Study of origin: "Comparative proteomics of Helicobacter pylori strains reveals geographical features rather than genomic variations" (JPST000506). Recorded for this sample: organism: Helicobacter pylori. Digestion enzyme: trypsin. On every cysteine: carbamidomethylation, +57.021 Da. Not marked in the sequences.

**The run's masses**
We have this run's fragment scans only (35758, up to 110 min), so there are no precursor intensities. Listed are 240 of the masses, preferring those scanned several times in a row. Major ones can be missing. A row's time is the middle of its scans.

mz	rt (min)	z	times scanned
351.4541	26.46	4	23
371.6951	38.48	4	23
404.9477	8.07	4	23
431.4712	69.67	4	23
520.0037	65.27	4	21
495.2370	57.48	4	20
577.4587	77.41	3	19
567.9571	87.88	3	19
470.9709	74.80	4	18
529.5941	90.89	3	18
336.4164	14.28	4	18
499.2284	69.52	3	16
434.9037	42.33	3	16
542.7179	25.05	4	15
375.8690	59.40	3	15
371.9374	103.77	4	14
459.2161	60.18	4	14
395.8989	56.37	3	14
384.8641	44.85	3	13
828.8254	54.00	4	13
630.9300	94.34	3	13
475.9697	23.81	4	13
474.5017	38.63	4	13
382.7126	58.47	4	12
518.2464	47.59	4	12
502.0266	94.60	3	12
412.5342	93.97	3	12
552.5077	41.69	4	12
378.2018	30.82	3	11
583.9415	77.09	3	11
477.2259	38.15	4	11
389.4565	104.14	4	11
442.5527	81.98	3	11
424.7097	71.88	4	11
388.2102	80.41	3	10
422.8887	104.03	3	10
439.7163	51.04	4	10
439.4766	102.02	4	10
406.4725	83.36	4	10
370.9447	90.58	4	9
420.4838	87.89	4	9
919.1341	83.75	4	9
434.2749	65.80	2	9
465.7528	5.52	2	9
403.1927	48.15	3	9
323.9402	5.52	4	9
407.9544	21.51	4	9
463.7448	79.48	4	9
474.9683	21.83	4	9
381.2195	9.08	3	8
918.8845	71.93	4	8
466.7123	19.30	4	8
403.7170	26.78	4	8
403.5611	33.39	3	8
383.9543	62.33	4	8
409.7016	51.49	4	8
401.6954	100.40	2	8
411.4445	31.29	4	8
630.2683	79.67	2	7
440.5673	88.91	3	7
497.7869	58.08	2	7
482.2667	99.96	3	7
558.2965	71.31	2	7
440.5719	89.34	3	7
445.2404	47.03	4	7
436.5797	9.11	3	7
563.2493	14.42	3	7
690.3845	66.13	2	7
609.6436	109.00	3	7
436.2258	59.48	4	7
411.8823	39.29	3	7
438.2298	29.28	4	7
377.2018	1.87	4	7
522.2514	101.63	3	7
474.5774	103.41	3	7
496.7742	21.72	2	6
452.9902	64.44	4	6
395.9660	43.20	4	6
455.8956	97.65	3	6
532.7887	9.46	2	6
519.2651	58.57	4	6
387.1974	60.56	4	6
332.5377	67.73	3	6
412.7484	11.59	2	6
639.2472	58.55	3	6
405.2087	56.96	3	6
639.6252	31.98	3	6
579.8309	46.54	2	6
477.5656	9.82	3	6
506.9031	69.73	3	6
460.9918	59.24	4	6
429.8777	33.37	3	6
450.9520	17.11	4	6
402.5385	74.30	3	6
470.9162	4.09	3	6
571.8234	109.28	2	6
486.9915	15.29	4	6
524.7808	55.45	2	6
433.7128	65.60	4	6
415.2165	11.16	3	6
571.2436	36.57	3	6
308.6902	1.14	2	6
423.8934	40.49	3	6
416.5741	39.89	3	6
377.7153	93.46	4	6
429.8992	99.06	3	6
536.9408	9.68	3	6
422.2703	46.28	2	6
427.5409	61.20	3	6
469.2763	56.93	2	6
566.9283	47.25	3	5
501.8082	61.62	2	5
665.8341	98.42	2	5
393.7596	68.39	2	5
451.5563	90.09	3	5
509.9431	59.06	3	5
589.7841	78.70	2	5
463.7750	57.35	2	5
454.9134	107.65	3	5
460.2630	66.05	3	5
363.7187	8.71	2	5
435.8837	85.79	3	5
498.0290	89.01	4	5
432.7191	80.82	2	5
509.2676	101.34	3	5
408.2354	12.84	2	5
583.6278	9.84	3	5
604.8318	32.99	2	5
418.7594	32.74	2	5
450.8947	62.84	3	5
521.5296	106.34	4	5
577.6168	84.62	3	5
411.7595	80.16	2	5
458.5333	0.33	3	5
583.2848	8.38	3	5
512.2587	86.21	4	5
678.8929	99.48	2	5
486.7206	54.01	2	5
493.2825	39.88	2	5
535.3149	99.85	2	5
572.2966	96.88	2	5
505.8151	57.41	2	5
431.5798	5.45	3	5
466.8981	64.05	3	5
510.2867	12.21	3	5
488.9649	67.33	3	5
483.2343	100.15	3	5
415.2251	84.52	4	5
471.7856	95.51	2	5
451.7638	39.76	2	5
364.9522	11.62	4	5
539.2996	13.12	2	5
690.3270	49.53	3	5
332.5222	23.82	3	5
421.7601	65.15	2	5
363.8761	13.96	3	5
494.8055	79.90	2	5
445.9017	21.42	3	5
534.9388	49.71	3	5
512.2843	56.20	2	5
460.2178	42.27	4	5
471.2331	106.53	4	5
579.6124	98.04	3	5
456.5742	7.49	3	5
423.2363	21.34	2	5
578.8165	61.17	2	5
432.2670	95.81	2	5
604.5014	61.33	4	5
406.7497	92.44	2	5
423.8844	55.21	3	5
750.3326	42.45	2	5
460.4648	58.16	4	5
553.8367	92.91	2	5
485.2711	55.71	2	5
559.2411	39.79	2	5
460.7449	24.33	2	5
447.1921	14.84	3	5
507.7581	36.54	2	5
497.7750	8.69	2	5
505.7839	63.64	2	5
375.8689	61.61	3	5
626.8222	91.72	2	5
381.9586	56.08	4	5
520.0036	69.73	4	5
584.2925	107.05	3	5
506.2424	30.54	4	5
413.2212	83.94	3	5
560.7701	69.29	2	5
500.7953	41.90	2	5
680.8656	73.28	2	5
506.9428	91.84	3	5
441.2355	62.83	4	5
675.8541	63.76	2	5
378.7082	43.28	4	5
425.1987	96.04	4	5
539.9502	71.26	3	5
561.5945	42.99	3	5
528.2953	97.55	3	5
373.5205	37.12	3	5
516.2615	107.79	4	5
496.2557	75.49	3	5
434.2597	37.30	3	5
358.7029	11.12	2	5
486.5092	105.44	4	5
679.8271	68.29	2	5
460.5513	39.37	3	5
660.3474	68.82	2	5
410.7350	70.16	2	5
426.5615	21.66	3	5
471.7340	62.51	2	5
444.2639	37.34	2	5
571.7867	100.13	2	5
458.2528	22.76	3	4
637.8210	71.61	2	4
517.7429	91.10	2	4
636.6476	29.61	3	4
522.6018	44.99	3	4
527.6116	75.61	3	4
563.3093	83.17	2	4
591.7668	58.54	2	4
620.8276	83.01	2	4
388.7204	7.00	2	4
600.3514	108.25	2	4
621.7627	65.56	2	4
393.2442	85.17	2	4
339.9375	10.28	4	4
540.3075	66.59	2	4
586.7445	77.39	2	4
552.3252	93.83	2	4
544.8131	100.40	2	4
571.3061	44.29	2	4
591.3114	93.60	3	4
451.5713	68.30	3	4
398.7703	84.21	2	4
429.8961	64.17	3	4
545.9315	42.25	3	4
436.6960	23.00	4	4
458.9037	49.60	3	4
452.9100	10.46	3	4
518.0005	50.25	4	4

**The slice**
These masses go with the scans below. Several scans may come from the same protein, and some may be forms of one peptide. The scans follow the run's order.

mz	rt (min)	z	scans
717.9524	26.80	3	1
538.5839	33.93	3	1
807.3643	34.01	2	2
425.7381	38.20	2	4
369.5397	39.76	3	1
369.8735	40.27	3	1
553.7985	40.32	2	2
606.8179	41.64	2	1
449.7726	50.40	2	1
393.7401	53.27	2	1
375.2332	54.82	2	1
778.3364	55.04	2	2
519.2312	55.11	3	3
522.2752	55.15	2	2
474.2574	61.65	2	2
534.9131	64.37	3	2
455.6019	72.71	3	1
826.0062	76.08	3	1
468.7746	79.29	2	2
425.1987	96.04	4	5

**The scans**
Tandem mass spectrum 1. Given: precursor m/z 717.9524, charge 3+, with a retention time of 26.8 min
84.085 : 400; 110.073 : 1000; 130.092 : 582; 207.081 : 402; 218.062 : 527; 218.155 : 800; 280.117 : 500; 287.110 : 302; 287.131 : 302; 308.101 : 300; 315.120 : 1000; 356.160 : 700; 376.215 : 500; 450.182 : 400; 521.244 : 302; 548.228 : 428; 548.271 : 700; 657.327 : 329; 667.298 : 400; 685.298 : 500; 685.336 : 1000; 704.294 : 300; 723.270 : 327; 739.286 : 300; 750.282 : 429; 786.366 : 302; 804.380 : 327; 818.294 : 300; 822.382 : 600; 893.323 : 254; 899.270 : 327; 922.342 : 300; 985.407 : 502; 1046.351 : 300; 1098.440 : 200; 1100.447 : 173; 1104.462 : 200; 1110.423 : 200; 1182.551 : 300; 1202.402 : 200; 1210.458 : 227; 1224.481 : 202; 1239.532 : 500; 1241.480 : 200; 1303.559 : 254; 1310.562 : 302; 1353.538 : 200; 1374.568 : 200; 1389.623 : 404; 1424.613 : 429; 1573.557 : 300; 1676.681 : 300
Peak annotations:
110.073  imm H
376.215  y4
548.271  y6
685.336  y7
804.380  y8-H2O
822.382  y8
1303.559  y12
1374.568  y13
Candidates:
1) DSPGCFNAGNM[Oxidation]YHHGDGATK [0.90]
Source protein: a variant or close relative of Putative beta-lactamase HcpC (hcpC, O25728)

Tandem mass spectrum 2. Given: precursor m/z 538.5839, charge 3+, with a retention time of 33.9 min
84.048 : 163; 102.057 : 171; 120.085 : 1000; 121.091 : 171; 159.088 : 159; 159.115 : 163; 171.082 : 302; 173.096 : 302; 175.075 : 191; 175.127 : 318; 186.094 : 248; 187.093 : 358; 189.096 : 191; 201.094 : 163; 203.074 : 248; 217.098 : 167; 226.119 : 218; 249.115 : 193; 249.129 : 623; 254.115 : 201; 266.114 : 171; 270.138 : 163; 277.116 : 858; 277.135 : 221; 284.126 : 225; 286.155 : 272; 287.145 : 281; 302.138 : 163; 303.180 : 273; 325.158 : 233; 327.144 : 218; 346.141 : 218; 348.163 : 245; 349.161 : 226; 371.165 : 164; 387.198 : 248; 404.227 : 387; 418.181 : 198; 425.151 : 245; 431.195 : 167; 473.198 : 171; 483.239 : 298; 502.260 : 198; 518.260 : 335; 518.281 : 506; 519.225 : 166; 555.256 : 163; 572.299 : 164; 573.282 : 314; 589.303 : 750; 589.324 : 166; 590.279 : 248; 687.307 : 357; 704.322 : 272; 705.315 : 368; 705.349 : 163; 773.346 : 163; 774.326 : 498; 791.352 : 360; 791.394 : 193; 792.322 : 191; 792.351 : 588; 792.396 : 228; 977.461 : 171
Peak annotations:
277.116  b2
286.155  y2-NH3
303.180  y2
387.198  y3-NH3
404.227  y3
431.195  b4-H2O
518.260  y4
589.303  y5
687.307  y6-NH3
704.322  y6
773.346  y7-H2O
774.326  y7-NH3
791.352  y7
977.461  y9
Candidates:
1) FEATSTSVSDANTQR [0.99]
Source protein: Putative outer membrane protein (homB, A9XT85)

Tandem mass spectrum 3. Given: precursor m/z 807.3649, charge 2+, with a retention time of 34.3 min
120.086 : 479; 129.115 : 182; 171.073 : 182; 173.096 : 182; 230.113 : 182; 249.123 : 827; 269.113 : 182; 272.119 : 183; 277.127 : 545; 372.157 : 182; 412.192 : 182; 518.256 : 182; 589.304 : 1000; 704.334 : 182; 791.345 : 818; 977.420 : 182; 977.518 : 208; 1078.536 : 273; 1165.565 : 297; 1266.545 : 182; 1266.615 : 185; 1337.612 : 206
Peak annotations:
129.115  imm R
249.123  a2
589.304  y5
704.334  y6
1165.565  y11
1266.615  y12
1337.612  y13
Candidates:
1) FEATSTSVSDANTQR [0.90]
Source protein: Putative outer membrane protein (homB, A9XT85)

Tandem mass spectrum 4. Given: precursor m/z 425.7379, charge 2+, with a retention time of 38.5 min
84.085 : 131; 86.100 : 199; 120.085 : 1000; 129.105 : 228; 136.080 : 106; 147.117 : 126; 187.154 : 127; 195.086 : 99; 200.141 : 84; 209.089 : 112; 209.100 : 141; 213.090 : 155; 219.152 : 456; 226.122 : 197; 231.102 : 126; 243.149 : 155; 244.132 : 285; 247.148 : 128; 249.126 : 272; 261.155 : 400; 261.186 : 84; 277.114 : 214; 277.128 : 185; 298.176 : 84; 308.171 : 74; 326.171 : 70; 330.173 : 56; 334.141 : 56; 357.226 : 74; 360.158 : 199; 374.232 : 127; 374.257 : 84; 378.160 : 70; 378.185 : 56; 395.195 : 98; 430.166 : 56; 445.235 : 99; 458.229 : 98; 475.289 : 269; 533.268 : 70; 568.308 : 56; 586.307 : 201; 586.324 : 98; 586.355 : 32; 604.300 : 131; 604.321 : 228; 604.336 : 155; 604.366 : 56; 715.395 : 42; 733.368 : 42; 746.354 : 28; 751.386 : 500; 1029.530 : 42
Peak annotations:
219.152  a2
244.132  y2-NH3
247.148  b2
261.155  y2
374.232  y3
475.289  y4
586.324  y5-H2O
604.336  y5
751.386  y6
Candidates:
1) VFETLNK [0.99]
Source protein: Putative outer membrane protein (homB, A9XT85)

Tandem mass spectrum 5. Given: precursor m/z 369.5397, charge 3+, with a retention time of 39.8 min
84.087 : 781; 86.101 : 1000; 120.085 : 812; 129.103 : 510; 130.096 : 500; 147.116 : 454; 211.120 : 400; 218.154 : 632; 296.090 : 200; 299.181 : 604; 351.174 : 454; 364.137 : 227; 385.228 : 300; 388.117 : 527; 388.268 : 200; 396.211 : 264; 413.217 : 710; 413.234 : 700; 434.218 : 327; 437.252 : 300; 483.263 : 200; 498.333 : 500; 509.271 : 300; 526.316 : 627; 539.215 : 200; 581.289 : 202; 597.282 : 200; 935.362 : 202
Peak annotations:
129.103  y1-H2O
211.120  b2-NH3
218.154  y2
299.181  b3
413.234  b4
434.218  y4
526.316  b5
581.289  y5
Candidates:
1) RAANLFTDAK [0.99]
Source protein: Putative outer membrane protein (homB, A9XT85)

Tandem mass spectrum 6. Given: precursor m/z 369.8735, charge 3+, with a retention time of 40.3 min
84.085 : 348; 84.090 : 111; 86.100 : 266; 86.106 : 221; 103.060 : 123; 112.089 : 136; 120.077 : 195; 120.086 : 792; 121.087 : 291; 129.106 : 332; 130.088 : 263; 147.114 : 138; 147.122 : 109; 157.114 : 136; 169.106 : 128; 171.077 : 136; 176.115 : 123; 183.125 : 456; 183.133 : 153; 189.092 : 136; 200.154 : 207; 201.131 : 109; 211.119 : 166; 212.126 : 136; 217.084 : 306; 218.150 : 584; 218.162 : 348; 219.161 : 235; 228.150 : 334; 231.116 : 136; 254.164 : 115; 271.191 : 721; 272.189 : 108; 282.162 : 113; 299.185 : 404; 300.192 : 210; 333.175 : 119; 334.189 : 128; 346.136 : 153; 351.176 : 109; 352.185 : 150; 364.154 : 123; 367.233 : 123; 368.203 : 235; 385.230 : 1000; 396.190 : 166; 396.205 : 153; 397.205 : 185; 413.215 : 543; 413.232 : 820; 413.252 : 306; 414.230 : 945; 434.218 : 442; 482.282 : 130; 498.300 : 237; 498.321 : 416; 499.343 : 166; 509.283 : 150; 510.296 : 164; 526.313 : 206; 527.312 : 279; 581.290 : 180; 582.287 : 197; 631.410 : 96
Peak annotations:
86.100  imm L/I
112.089  imm R-NH3
130.088  y1-NH3
147.114  y1
200.154  a2
211.119  b2-NH3
218.150  y2
228.150  b2
271.191  a3
282.162  b3-NH3
299.185  b3
333.175  y3
364.154  int. FTD
385.230  a4
396.205  b4-NH3
413.232  b4
434.218  y4
498.321  a5
509.283  b5-NH3
526.313  b5
527.312  b5 isotope
581.290  y5
Candidates:
1) RAANLFTDAK isolated at M+1 [0.99]
Source protein: Putative outer membrane protein (homB, A9XT85)

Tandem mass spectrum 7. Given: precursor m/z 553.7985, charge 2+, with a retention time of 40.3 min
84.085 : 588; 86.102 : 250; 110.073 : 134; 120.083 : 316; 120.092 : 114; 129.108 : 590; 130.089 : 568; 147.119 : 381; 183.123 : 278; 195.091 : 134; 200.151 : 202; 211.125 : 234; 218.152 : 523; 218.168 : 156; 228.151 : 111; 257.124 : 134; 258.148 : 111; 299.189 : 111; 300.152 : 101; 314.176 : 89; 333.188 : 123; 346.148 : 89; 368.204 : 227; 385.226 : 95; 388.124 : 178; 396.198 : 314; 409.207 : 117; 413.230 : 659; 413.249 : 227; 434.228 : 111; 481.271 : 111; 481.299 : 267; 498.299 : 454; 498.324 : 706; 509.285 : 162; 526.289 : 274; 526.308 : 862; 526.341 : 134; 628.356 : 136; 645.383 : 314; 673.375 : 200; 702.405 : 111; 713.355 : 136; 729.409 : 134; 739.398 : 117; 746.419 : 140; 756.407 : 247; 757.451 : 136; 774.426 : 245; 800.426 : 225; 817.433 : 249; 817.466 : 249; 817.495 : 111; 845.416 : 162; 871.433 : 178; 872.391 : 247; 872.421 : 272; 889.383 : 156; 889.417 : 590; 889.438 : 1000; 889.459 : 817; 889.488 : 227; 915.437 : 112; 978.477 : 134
The same neutral mass as scan 5, at another charge. Recurring here: scan 5's b3, b4, b5, y2 and y4.
Peak annotations:
120.083  imm F
130.089  y1-NH3
200.151  a2
211.125  b2-NH3
218.152  y2
228.151  b2
257.124  int. AAN
299.189  b3
396.198  b4-NH3
413.230  b4
434.228  y4
509.285  b5-NH3
526.308  b5
673.375  b6
756.407  b7-H2O
774.426  b7
871.433  b8-H2O
872.421  b8-NH3
889.459  b8
Candidates:
1) RAANLFTDAK [0.99]
Source protein: Putative outer membrane protein (homB, A9XT85)

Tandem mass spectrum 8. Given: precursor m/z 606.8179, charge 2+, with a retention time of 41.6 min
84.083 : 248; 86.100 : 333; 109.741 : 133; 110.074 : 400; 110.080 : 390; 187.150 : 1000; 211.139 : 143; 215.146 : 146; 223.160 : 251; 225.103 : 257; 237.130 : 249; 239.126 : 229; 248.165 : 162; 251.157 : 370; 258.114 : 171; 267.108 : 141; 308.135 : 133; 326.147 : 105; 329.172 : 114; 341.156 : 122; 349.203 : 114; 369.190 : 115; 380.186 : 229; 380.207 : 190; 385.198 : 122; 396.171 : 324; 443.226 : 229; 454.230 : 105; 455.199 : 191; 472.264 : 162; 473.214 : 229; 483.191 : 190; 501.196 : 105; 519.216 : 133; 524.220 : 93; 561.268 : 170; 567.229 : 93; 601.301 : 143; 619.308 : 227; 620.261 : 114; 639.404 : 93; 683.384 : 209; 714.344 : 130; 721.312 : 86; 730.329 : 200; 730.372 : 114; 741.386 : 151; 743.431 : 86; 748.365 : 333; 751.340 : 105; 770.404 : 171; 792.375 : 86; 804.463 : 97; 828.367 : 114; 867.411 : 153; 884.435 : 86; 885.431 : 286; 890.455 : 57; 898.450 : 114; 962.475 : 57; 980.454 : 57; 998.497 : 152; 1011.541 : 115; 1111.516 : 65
Peak annotations:
110.074  imm H
248.165  y2
601.301  y5-H2O
619.308  y5
741.386  b6
748.365  y6
867.411  y7-H2O
885.431  y7
998.497  y8
Candidates:
1) TILHEFSHTK [0.99]
Source protein: Putative outer membrane protein (homB, A9XT85)

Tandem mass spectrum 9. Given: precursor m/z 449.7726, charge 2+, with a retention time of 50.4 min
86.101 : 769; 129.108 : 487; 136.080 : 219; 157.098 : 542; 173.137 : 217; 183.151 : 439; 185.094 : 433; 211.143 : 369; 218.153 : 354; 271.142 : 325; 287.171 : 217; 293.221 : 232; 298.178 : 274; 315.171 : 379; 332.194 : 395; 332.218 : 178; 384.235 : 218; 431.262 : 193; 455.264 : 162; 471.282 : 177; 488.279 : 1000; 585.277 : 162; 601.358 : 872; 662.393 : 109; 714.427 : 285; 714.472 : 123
Peak annotations:
157.098  a2
183.151  int. PI-CO
185.094  b2
211.143  int. PI
218.153  y2
271.142  int. GVN
298.178  b3
315.171  y3-NH3
332.194  y3
431.262  y4
488.279  y5
601.358  y6
Candidates:
1) SPILGVNAK [0.70]
2) SPLLGVNAK [0.25]
These differ only by I and L, which have the same mass.
Source protein: Putative outer membrane protein (homB, A9XT85)

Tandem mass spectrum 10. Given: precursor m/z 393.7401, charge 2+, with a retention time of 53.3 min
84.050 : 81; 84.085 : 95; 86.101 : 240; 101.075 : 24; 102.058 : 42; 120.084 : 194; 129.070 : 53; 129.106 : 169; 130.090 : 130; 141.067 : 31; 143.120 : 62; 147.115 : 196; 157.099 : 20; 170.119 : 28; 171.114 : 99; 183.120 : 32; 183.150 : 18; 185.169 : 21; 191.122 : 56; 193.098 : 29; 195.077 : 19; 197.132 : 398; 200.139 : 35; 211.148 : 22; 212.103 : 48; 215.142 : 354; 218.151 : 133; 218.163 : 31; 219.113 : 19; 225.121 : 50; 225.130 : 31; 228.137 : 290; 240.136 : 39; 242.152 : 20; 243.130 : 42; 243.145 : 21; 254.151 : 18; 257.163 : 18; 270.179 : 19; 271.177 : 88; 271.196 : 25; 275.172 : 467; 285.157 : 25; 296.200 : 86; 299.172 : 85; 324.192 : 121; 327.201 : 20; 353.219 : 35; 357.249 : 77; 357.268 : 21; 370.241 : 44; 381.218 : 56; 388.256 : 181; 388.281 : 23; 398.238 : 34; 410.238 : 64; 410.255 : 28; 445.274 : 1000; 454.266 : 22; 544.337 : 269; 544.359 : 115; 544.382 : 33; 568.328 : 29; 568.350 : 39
Peak annotations:
147.115  y1
171.114  int. GL
200.139  y2-H2O
215.142  a2
218.151  y2
225.121  b2-H2O
242.152  int. LGA
243.130  b2
257.163  y3-H2O
270.179  int. LVG
275.172  y3
299.172  int. GLGA
324.192  b3-H2O
327.201  int. VGLG
381.218  b4-H2O
388.256  y4
445.274  y5
544.337  y6
Candidates:
1) ELVGLGAK [0.99]
Source protein: Putative beta-lactamase HcpC (hcpC, O25728)

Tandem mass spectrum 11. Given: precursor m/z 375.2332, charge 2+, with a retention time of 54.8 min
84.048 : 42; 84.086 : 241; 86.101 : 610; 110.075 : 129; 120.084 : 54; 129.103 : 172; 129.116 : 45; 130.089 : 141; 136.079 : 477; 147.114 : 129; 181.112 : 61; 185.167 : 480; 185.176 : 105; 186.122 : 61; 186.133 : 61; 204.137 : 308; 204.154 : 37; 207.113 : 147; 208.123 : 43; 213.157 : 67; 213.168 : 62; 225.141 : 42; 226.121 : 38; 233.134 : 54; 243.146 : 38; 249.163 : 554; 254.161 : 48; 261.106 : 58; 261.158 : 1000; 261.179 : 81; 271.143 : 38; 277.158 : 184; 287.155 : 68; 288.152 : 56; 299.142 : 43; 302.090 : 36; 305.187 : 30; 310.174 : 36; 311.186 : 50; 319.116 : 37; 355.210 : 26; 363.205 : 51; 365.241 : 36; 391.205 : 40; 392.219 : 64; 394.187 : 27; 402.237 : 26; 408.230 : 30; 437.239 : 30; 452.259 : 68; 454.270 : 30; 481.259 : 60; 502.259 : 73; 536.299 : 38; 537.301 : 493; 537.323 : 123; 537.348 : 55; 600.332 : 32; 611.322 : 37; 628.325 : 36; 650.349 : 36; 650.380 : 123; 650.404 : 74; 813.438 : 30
Peak annotations:
129.103  y1-H2O
130.089  y1-NH3
147.114  y1
185.167  a2
186.122  y2-H2O
204.137  y2
213.157  b2
243.146  y3-H2O
261.158  y3
537.301  y5
650.380  y6
Candidates:
1) VLYIGGK [0.95]
Source protein: Putative outer membrane protein (homB, A9XT85)

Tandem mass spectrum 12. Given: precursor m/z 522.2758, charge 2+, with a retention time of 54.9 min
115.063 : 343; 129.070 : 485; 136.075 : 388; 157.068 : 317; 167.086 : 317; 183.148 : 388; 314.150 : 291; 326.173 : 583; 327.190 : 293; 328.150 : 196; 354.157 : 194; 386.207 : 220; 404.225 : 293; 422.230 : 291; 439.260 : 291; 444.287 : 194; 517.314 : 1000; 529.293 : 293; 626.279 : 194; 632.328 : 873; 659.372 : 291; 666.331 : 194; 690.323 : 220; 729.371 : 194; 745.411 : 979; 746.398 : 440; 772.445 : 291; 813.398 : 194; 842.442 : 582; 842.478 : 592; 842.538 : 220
Peak annotations:
326.173  int. PID
404.225  y3
517.314  y4
632.328  y5
745.411  y6
842.478  y7
Candidates:
1) NSPIDIQTR [0.99]
Source protein: Putative outer membrane protein (homB, A9XT85)

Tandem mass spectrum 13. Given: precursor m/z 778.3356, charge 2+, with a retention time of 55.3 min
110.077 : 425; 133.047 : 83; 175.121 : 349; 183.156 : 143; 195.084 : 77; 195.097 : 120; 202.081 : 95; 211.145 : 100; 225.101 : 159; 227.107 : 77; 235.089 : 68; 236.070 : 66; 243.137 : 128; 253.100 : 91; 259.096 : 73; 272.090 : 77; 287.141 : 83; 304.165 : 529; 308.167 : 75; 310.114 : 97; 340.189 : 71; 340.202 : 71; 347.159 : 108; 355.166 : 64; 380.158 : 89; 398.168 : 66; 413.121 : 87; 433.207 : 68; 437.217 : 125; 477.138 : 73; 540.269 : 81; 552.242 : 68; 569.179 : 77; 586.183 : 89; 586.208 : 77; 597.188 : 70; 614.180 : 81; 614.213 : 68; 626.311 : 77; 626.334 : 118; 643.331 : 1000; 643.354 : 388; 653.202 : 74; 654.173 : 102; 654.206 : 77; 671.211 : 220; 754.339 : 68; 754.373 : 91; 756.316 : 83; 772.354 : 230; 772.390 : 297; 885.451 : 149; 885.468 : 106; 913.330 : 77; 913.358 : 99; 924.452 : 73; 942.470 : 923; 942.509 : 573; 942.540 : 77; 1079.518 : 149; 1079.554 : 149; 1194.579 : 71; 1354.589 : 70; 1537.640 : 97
Peak annotations:
175.121  y1
202.081  b2
304.165  y2
310.114  int. DHG
340.189  int. IEP
433.207  y3
437.217  int. HGIE
477.138  b4
540.269  y9^2+
626.311  y5-NH3
643.331  y5
653.202  b6-H2O
654.206  b6-NH3
671.211  b6
754.373  y6-H2O
772.390  y6
885.468  y7
913.358  b8
1079.554  y9
1194.579  y10
1354.589  y11
Candidates:
1) NSCDHGIEPLEER [0.99]
Source protein: Sensor histidine kinase CheAY (cheAY, O25153)

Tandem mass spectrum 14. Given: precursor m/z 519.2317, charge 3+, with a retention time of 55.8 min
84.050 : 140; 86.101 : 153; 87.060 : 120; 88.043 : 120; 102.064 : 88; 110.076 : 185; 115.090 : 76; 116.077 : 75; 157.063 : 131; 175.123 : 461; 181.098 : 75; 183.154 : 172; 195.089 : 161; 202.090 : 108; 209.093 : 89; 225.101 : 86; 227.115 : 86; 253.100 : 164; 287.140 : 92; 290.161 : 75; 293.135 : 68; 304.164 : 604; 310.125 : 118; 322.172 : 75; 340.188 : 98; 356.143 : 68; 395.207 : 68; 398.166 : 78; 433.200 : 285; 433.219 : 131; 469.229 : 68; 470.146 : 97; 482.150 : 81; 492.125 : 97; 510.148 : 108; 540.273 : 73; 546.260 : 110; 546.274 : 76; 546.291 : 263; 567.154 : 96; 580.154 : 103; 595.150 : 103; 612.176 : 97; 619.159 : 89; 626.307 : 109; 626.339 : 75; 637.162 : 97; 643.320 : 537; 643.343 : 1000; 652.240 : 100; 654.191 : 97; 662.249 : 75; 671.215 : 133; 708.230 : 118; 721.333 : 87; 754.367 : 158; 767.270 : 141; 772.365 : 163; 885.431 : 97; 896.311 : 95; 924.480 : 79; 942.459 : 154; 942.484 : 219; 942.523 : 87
Same neutral mass as scan 13, at another charge. Recurring here: that scan's b6, y2, y3, y5 and y9^2+.
Peak annotations:
287.140  y2-NH3
304.164  y2
322.172  y5^2+
340.188  int. IEP
433.200  y3
469.229  int. EPLE
470.146  int. CDHG
540.273  y9^2+
546.291  y4
626.307  y5-NH3
643.343  y5
654.191  b6-NH3
671.215  b6
721.333  y12^2+
754.367  y6-H2O
767.270  b7-NH3
772.365  y6
896.311  b8-NH3
924.480  y8-H2O
942.484  y8
Candidates:
1) NSCDHGIEPLEER [0.99]
Source protein: Sensor histidine kinase CheAY (cheAY, O25153)

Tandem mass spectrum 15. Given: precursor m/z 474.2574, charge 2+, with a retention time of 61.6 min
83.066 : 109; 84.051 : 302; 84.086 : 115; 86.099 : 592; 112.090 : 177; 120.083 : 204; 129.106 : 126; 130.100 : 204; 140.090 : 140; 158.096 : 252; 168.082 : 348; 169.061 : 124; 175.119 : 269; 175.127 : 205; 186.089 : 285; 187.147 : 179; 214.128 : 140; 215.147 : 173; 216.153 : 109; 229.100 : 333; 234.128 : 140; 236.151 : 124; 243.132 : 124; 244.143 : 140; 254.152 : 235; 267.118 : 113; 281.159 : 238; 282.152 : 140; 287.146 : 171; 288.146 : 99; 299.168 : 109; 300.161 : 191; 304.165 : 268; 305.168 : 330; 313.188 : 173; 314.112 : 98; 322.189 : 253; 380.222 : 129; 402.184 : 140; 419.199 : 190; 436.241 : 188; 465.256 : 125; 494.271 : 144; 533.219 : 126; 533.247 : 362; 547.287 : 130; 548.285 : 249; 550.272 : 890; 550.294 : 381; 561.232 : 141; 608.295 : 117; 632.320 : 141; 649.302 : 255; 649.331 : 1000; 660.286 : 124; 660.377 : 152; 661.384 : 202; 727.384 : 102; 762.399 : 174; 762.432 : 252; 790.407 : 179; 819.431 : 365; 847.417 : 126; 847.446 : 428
Peak annotations:
86.099  imm L/I
120.083  imm F
169.061  b2-NH3
175.119  y1
186.089  b2
281.159  b3-H2O
299.168  b3
322.189  y2
380.222  b4-H2O
419.199  y3-NH3
465.256  parent-H2O^2+
494.271  b5-H2O
533.247  y4-NH3
550.272  y4
632.320  y5-NH3
649.331  y5
762.432  y6
819.431  y7
Candidates:
1) QGIVNNFR [0.99]
Source protein: Putative outer membrane protein (homB, A9XT85)

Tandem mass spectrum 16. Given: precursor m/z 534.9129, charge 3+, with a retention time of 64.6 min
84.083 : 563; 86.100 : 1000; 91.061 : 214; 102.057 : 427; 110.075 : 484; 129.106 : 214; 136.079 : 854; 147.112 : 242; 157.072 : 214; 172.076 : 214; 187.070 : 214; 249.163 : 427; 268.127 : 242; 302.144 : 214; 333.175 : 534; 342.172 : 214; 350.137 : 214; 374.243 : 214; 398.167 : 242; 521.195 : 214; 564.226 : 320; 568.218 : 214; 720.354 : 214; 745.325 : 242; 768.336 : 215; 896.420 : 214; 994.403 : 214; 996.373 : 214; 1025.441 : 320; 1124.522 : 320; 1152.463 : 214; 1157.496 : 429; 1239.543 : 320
Peak annotations:
147.112  y1
249.163  a2
333.175  y3
745.325  y12^2+
896.420  y7
1025.441  y8
1124.522  y9
1239.543  y10
Candidates:
1) IYSDVEERYDGEK [0.99]
Source protein: Sensor histidine kinase CheAY (cheAY, O25153)

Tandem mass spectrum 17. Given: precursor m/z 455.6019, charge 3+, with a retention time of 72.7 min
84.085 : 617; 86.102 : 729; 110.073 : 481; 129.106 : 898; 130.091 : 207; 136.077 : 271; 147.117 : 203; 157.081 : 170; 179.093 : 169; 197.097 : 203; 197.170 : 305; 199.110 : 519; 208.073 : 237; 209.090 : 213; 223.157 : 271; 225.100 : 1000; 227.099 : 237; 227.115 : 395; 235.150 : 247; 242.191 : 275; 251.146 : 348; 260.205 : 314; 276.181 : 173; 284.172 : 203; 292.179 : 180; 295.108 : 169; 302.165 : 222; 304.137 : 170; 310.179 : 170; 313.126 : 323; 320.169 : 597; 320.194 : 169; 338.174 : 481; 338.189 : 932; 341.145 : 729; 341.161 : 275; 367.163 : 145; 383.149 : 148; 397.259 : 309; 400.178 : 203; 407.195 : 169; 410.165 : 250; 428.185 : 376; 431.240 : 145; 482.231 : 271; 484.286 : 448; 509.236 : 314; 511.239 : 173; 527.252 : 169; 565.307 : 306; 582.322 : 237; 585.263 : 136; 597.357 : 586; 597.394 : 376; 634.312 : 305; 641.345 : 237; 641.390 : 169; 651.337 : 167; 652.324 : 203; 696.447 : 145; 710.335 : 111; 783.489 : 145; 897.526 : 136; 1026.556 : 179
Peak annotations:
110.073  imm H
397.259  y3
484.286  y4
565.307  b5-NH3
582.322  b5
651.337  b6-H2O
652.324  b6-NH3
696.447  y6
897.526  y8
1026.556  y9
Candidates:
1) KIPENSVISHLK [0.90]
Source protein: DNA polymerase III subunit gamma/tau (dnaX, O25419)

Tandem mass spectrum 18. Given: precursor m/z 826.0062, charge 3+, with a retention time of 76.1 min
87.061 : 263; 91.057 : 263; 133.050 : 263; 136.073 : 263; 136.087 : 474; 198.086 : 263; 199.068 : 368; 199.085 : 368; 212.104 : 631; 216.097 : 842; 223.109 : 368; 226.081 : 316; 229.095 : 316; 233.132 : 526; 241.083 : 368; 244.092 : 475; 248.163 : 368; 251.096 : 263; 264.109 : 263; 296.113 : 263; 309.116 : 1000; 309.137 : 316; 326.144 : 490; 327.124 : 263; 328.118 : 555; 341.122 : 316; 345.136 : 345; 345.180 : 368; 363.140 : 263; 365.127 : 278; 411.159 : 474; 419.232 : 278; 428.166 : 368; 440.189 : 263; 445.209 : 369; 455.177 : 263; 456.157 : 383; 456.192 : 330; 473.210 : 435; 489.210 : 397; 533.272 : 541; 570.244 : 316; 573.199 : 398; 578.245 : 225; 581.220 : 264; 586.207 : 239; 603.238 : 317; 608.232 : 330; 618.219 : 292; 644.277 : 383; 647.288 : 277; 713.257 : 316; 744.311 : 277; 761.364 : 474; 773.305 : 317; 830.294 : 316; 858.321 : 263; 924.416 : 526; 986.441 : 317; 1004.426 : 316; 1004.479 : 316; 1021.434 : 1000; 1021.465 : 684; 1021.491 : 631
Peak annotations:
136.073  imm Y
223.109  a2
248.163  y2
345.180  y3-NH3
419.232  y4
533.272  y5
608.232  b5
761.364  y7
924.416  y8
1004.426  y9-NH3
1021.465  y9
Candidates:
1) YSNENPNNFNTCPYNNNGNTK [0.90]
Source protein: Putative outer membrane protein (homB, A9XT85)

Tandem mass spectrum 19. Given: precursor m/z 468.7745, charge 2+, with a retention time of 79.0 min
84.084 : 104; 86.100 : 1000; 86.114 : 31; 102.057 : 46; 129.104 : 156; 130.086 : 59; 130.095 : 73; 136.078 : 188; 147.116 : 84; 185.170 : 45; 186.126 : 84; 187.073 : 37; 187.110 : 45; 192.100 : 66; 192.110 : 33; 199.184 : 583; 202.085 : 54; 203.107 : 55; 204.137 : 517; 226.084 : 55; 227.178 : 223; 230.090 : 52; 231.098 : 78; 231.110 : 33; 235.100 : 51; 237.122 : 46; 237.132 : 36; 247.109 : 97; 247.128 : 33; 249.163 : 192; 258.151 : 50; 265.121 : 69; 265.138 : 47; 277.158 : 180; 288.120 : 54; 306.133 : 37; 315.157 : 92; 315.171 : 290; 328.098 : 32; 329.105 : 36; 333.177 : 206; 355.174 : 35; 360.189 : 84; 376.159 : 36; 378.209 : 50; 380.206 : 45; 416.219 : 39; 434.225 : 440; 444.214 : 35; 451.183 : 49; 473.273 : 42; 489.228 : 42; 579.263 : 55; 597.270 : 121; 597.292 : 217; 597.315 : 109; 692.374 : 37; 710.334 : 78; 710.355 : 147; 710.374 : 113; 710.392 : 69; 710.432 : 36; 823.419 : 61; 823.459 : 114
Peak annotations:
129.104  y1-H2O
130.086  y1-NH3
136.078  imm Y
186.126  y2-H2O
187.073  int. EG
187.110  y2-NH3
199.184  a2
204.137  y2
227.178  b2
231.098  int. TE
237.122  int. YT-CO
247.109  int. YT-H2O
249.163  int. IY-CO
265.121  int. YT
277.158  int. IY
288.120  int. TEG
315.171  y3-H2O
333.177  y3
416.219  y4-H2O
434.225  y4
451.183  int. YTEG
597.292  y5
692.374  y6-H2O
710.374  y6
823.459  y7
Candidates:
1) ILIYTEGK [0.99]
Source protein: DUF4435 domain-containing protein (EGW01_00285, A0A3N5DJP0)

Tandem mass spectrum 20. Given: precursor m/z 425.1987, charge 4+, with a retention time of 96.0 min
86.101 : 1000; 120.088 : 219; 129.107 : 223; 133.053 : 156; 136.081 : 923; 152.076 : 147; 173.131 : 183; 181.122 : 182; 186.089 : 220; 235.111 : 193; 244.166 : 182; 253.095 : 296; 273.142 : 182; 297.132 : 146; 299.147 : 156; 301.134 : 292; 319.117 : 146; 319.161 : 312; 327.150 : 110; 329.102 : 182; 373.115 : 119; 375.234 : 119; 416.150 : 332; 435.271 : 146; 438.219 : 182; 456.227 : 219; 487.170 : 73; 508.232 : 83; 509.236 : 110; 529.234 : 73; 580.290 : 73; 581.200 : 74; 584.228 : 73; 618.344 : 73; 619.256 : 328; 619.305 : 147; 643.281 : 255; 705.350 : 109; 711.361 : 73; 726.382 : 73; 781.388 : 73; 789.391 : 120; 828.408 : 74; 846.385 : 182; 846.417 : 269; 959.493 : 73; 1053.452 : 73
Peak annotations:
235.111  b2
319.161  y3
456.227  y4
581.200  b5
789.391  y7
828.408  y8-H2O
846.417  y8
959.493  y9
Candidates:
1) YAEGCASLGGIYHDGK [0.90]
Source protein: Putative beta-lactamase HcpC (hcpC, O25728)

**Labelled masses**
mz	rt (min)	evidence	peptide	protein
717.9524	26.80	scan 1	DSPGCFNAGNM[Oxidation]YHHGDGATK	a variant or close relative of hcpC
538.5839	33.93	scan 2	FEATSTSVSDANTQR	homB
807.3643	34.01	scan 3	FEATSTSVSDANTQR	homB
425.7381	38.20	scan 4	VFETLNK	homB
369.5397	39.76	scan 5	RAANLFTDAK	homB
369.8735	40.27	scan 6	RAANLFTDAK isolated at M+1	homB
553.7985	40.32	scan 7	RAANLFTDAK	homB
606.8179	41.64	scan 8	TILHEFSHTK	homB
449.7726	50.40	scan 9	SPILGVNAK (I or L uncertain)	homB
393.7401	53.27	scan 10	ELVGLGAK	hcpC
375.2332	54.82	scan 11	VLYIGGK	homB
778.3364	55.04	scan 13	NSCDHGIEPLEER	cheAY
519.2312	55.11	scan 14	NSCDHGIEPLEER	cheAY
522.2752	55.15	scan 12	NSPIDIQTR	homB
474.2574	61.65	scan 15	QGIVNNFR	homB
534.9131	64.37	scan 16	IYSDVEERYDGEK	cheAY
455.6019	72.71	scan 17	KIPENSVISHLK	dnaX
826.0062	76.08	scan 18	YSNENPNNFNTCPYNNNGNTK	homB
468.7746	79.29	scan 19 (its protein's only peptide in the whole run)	ILIYTEGK	DUF4435 domain-containing protein (A0A3N5DJP0) (rests on one peptide)
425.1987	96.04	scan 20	YAEGCASLGGIYHDGK	hcpC

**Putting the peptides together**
- Scans 1, 10 and 20: 3 peptides of Putative beta-lactamase HcpC (hcpC, O25728) or of its close relatives.
- Scans 2, 3, 4, 5, 6, 7, 8, 9, 11, 12, 15 and 18: 9 peptides of Putative outer membrane protein (homB, A9XT85). These scans cover residues 64-73, 88-94, 161-182, 191-211, 289-296, 354-363, 505-513 and 567-575 of its 667 residues.
- Scans 13, 14 and 16: 2 peptides of Sensor histidine kinase CheAY (cheAY, O25153). These scans cover residues 291-303 and 385-397 of its 803 residues.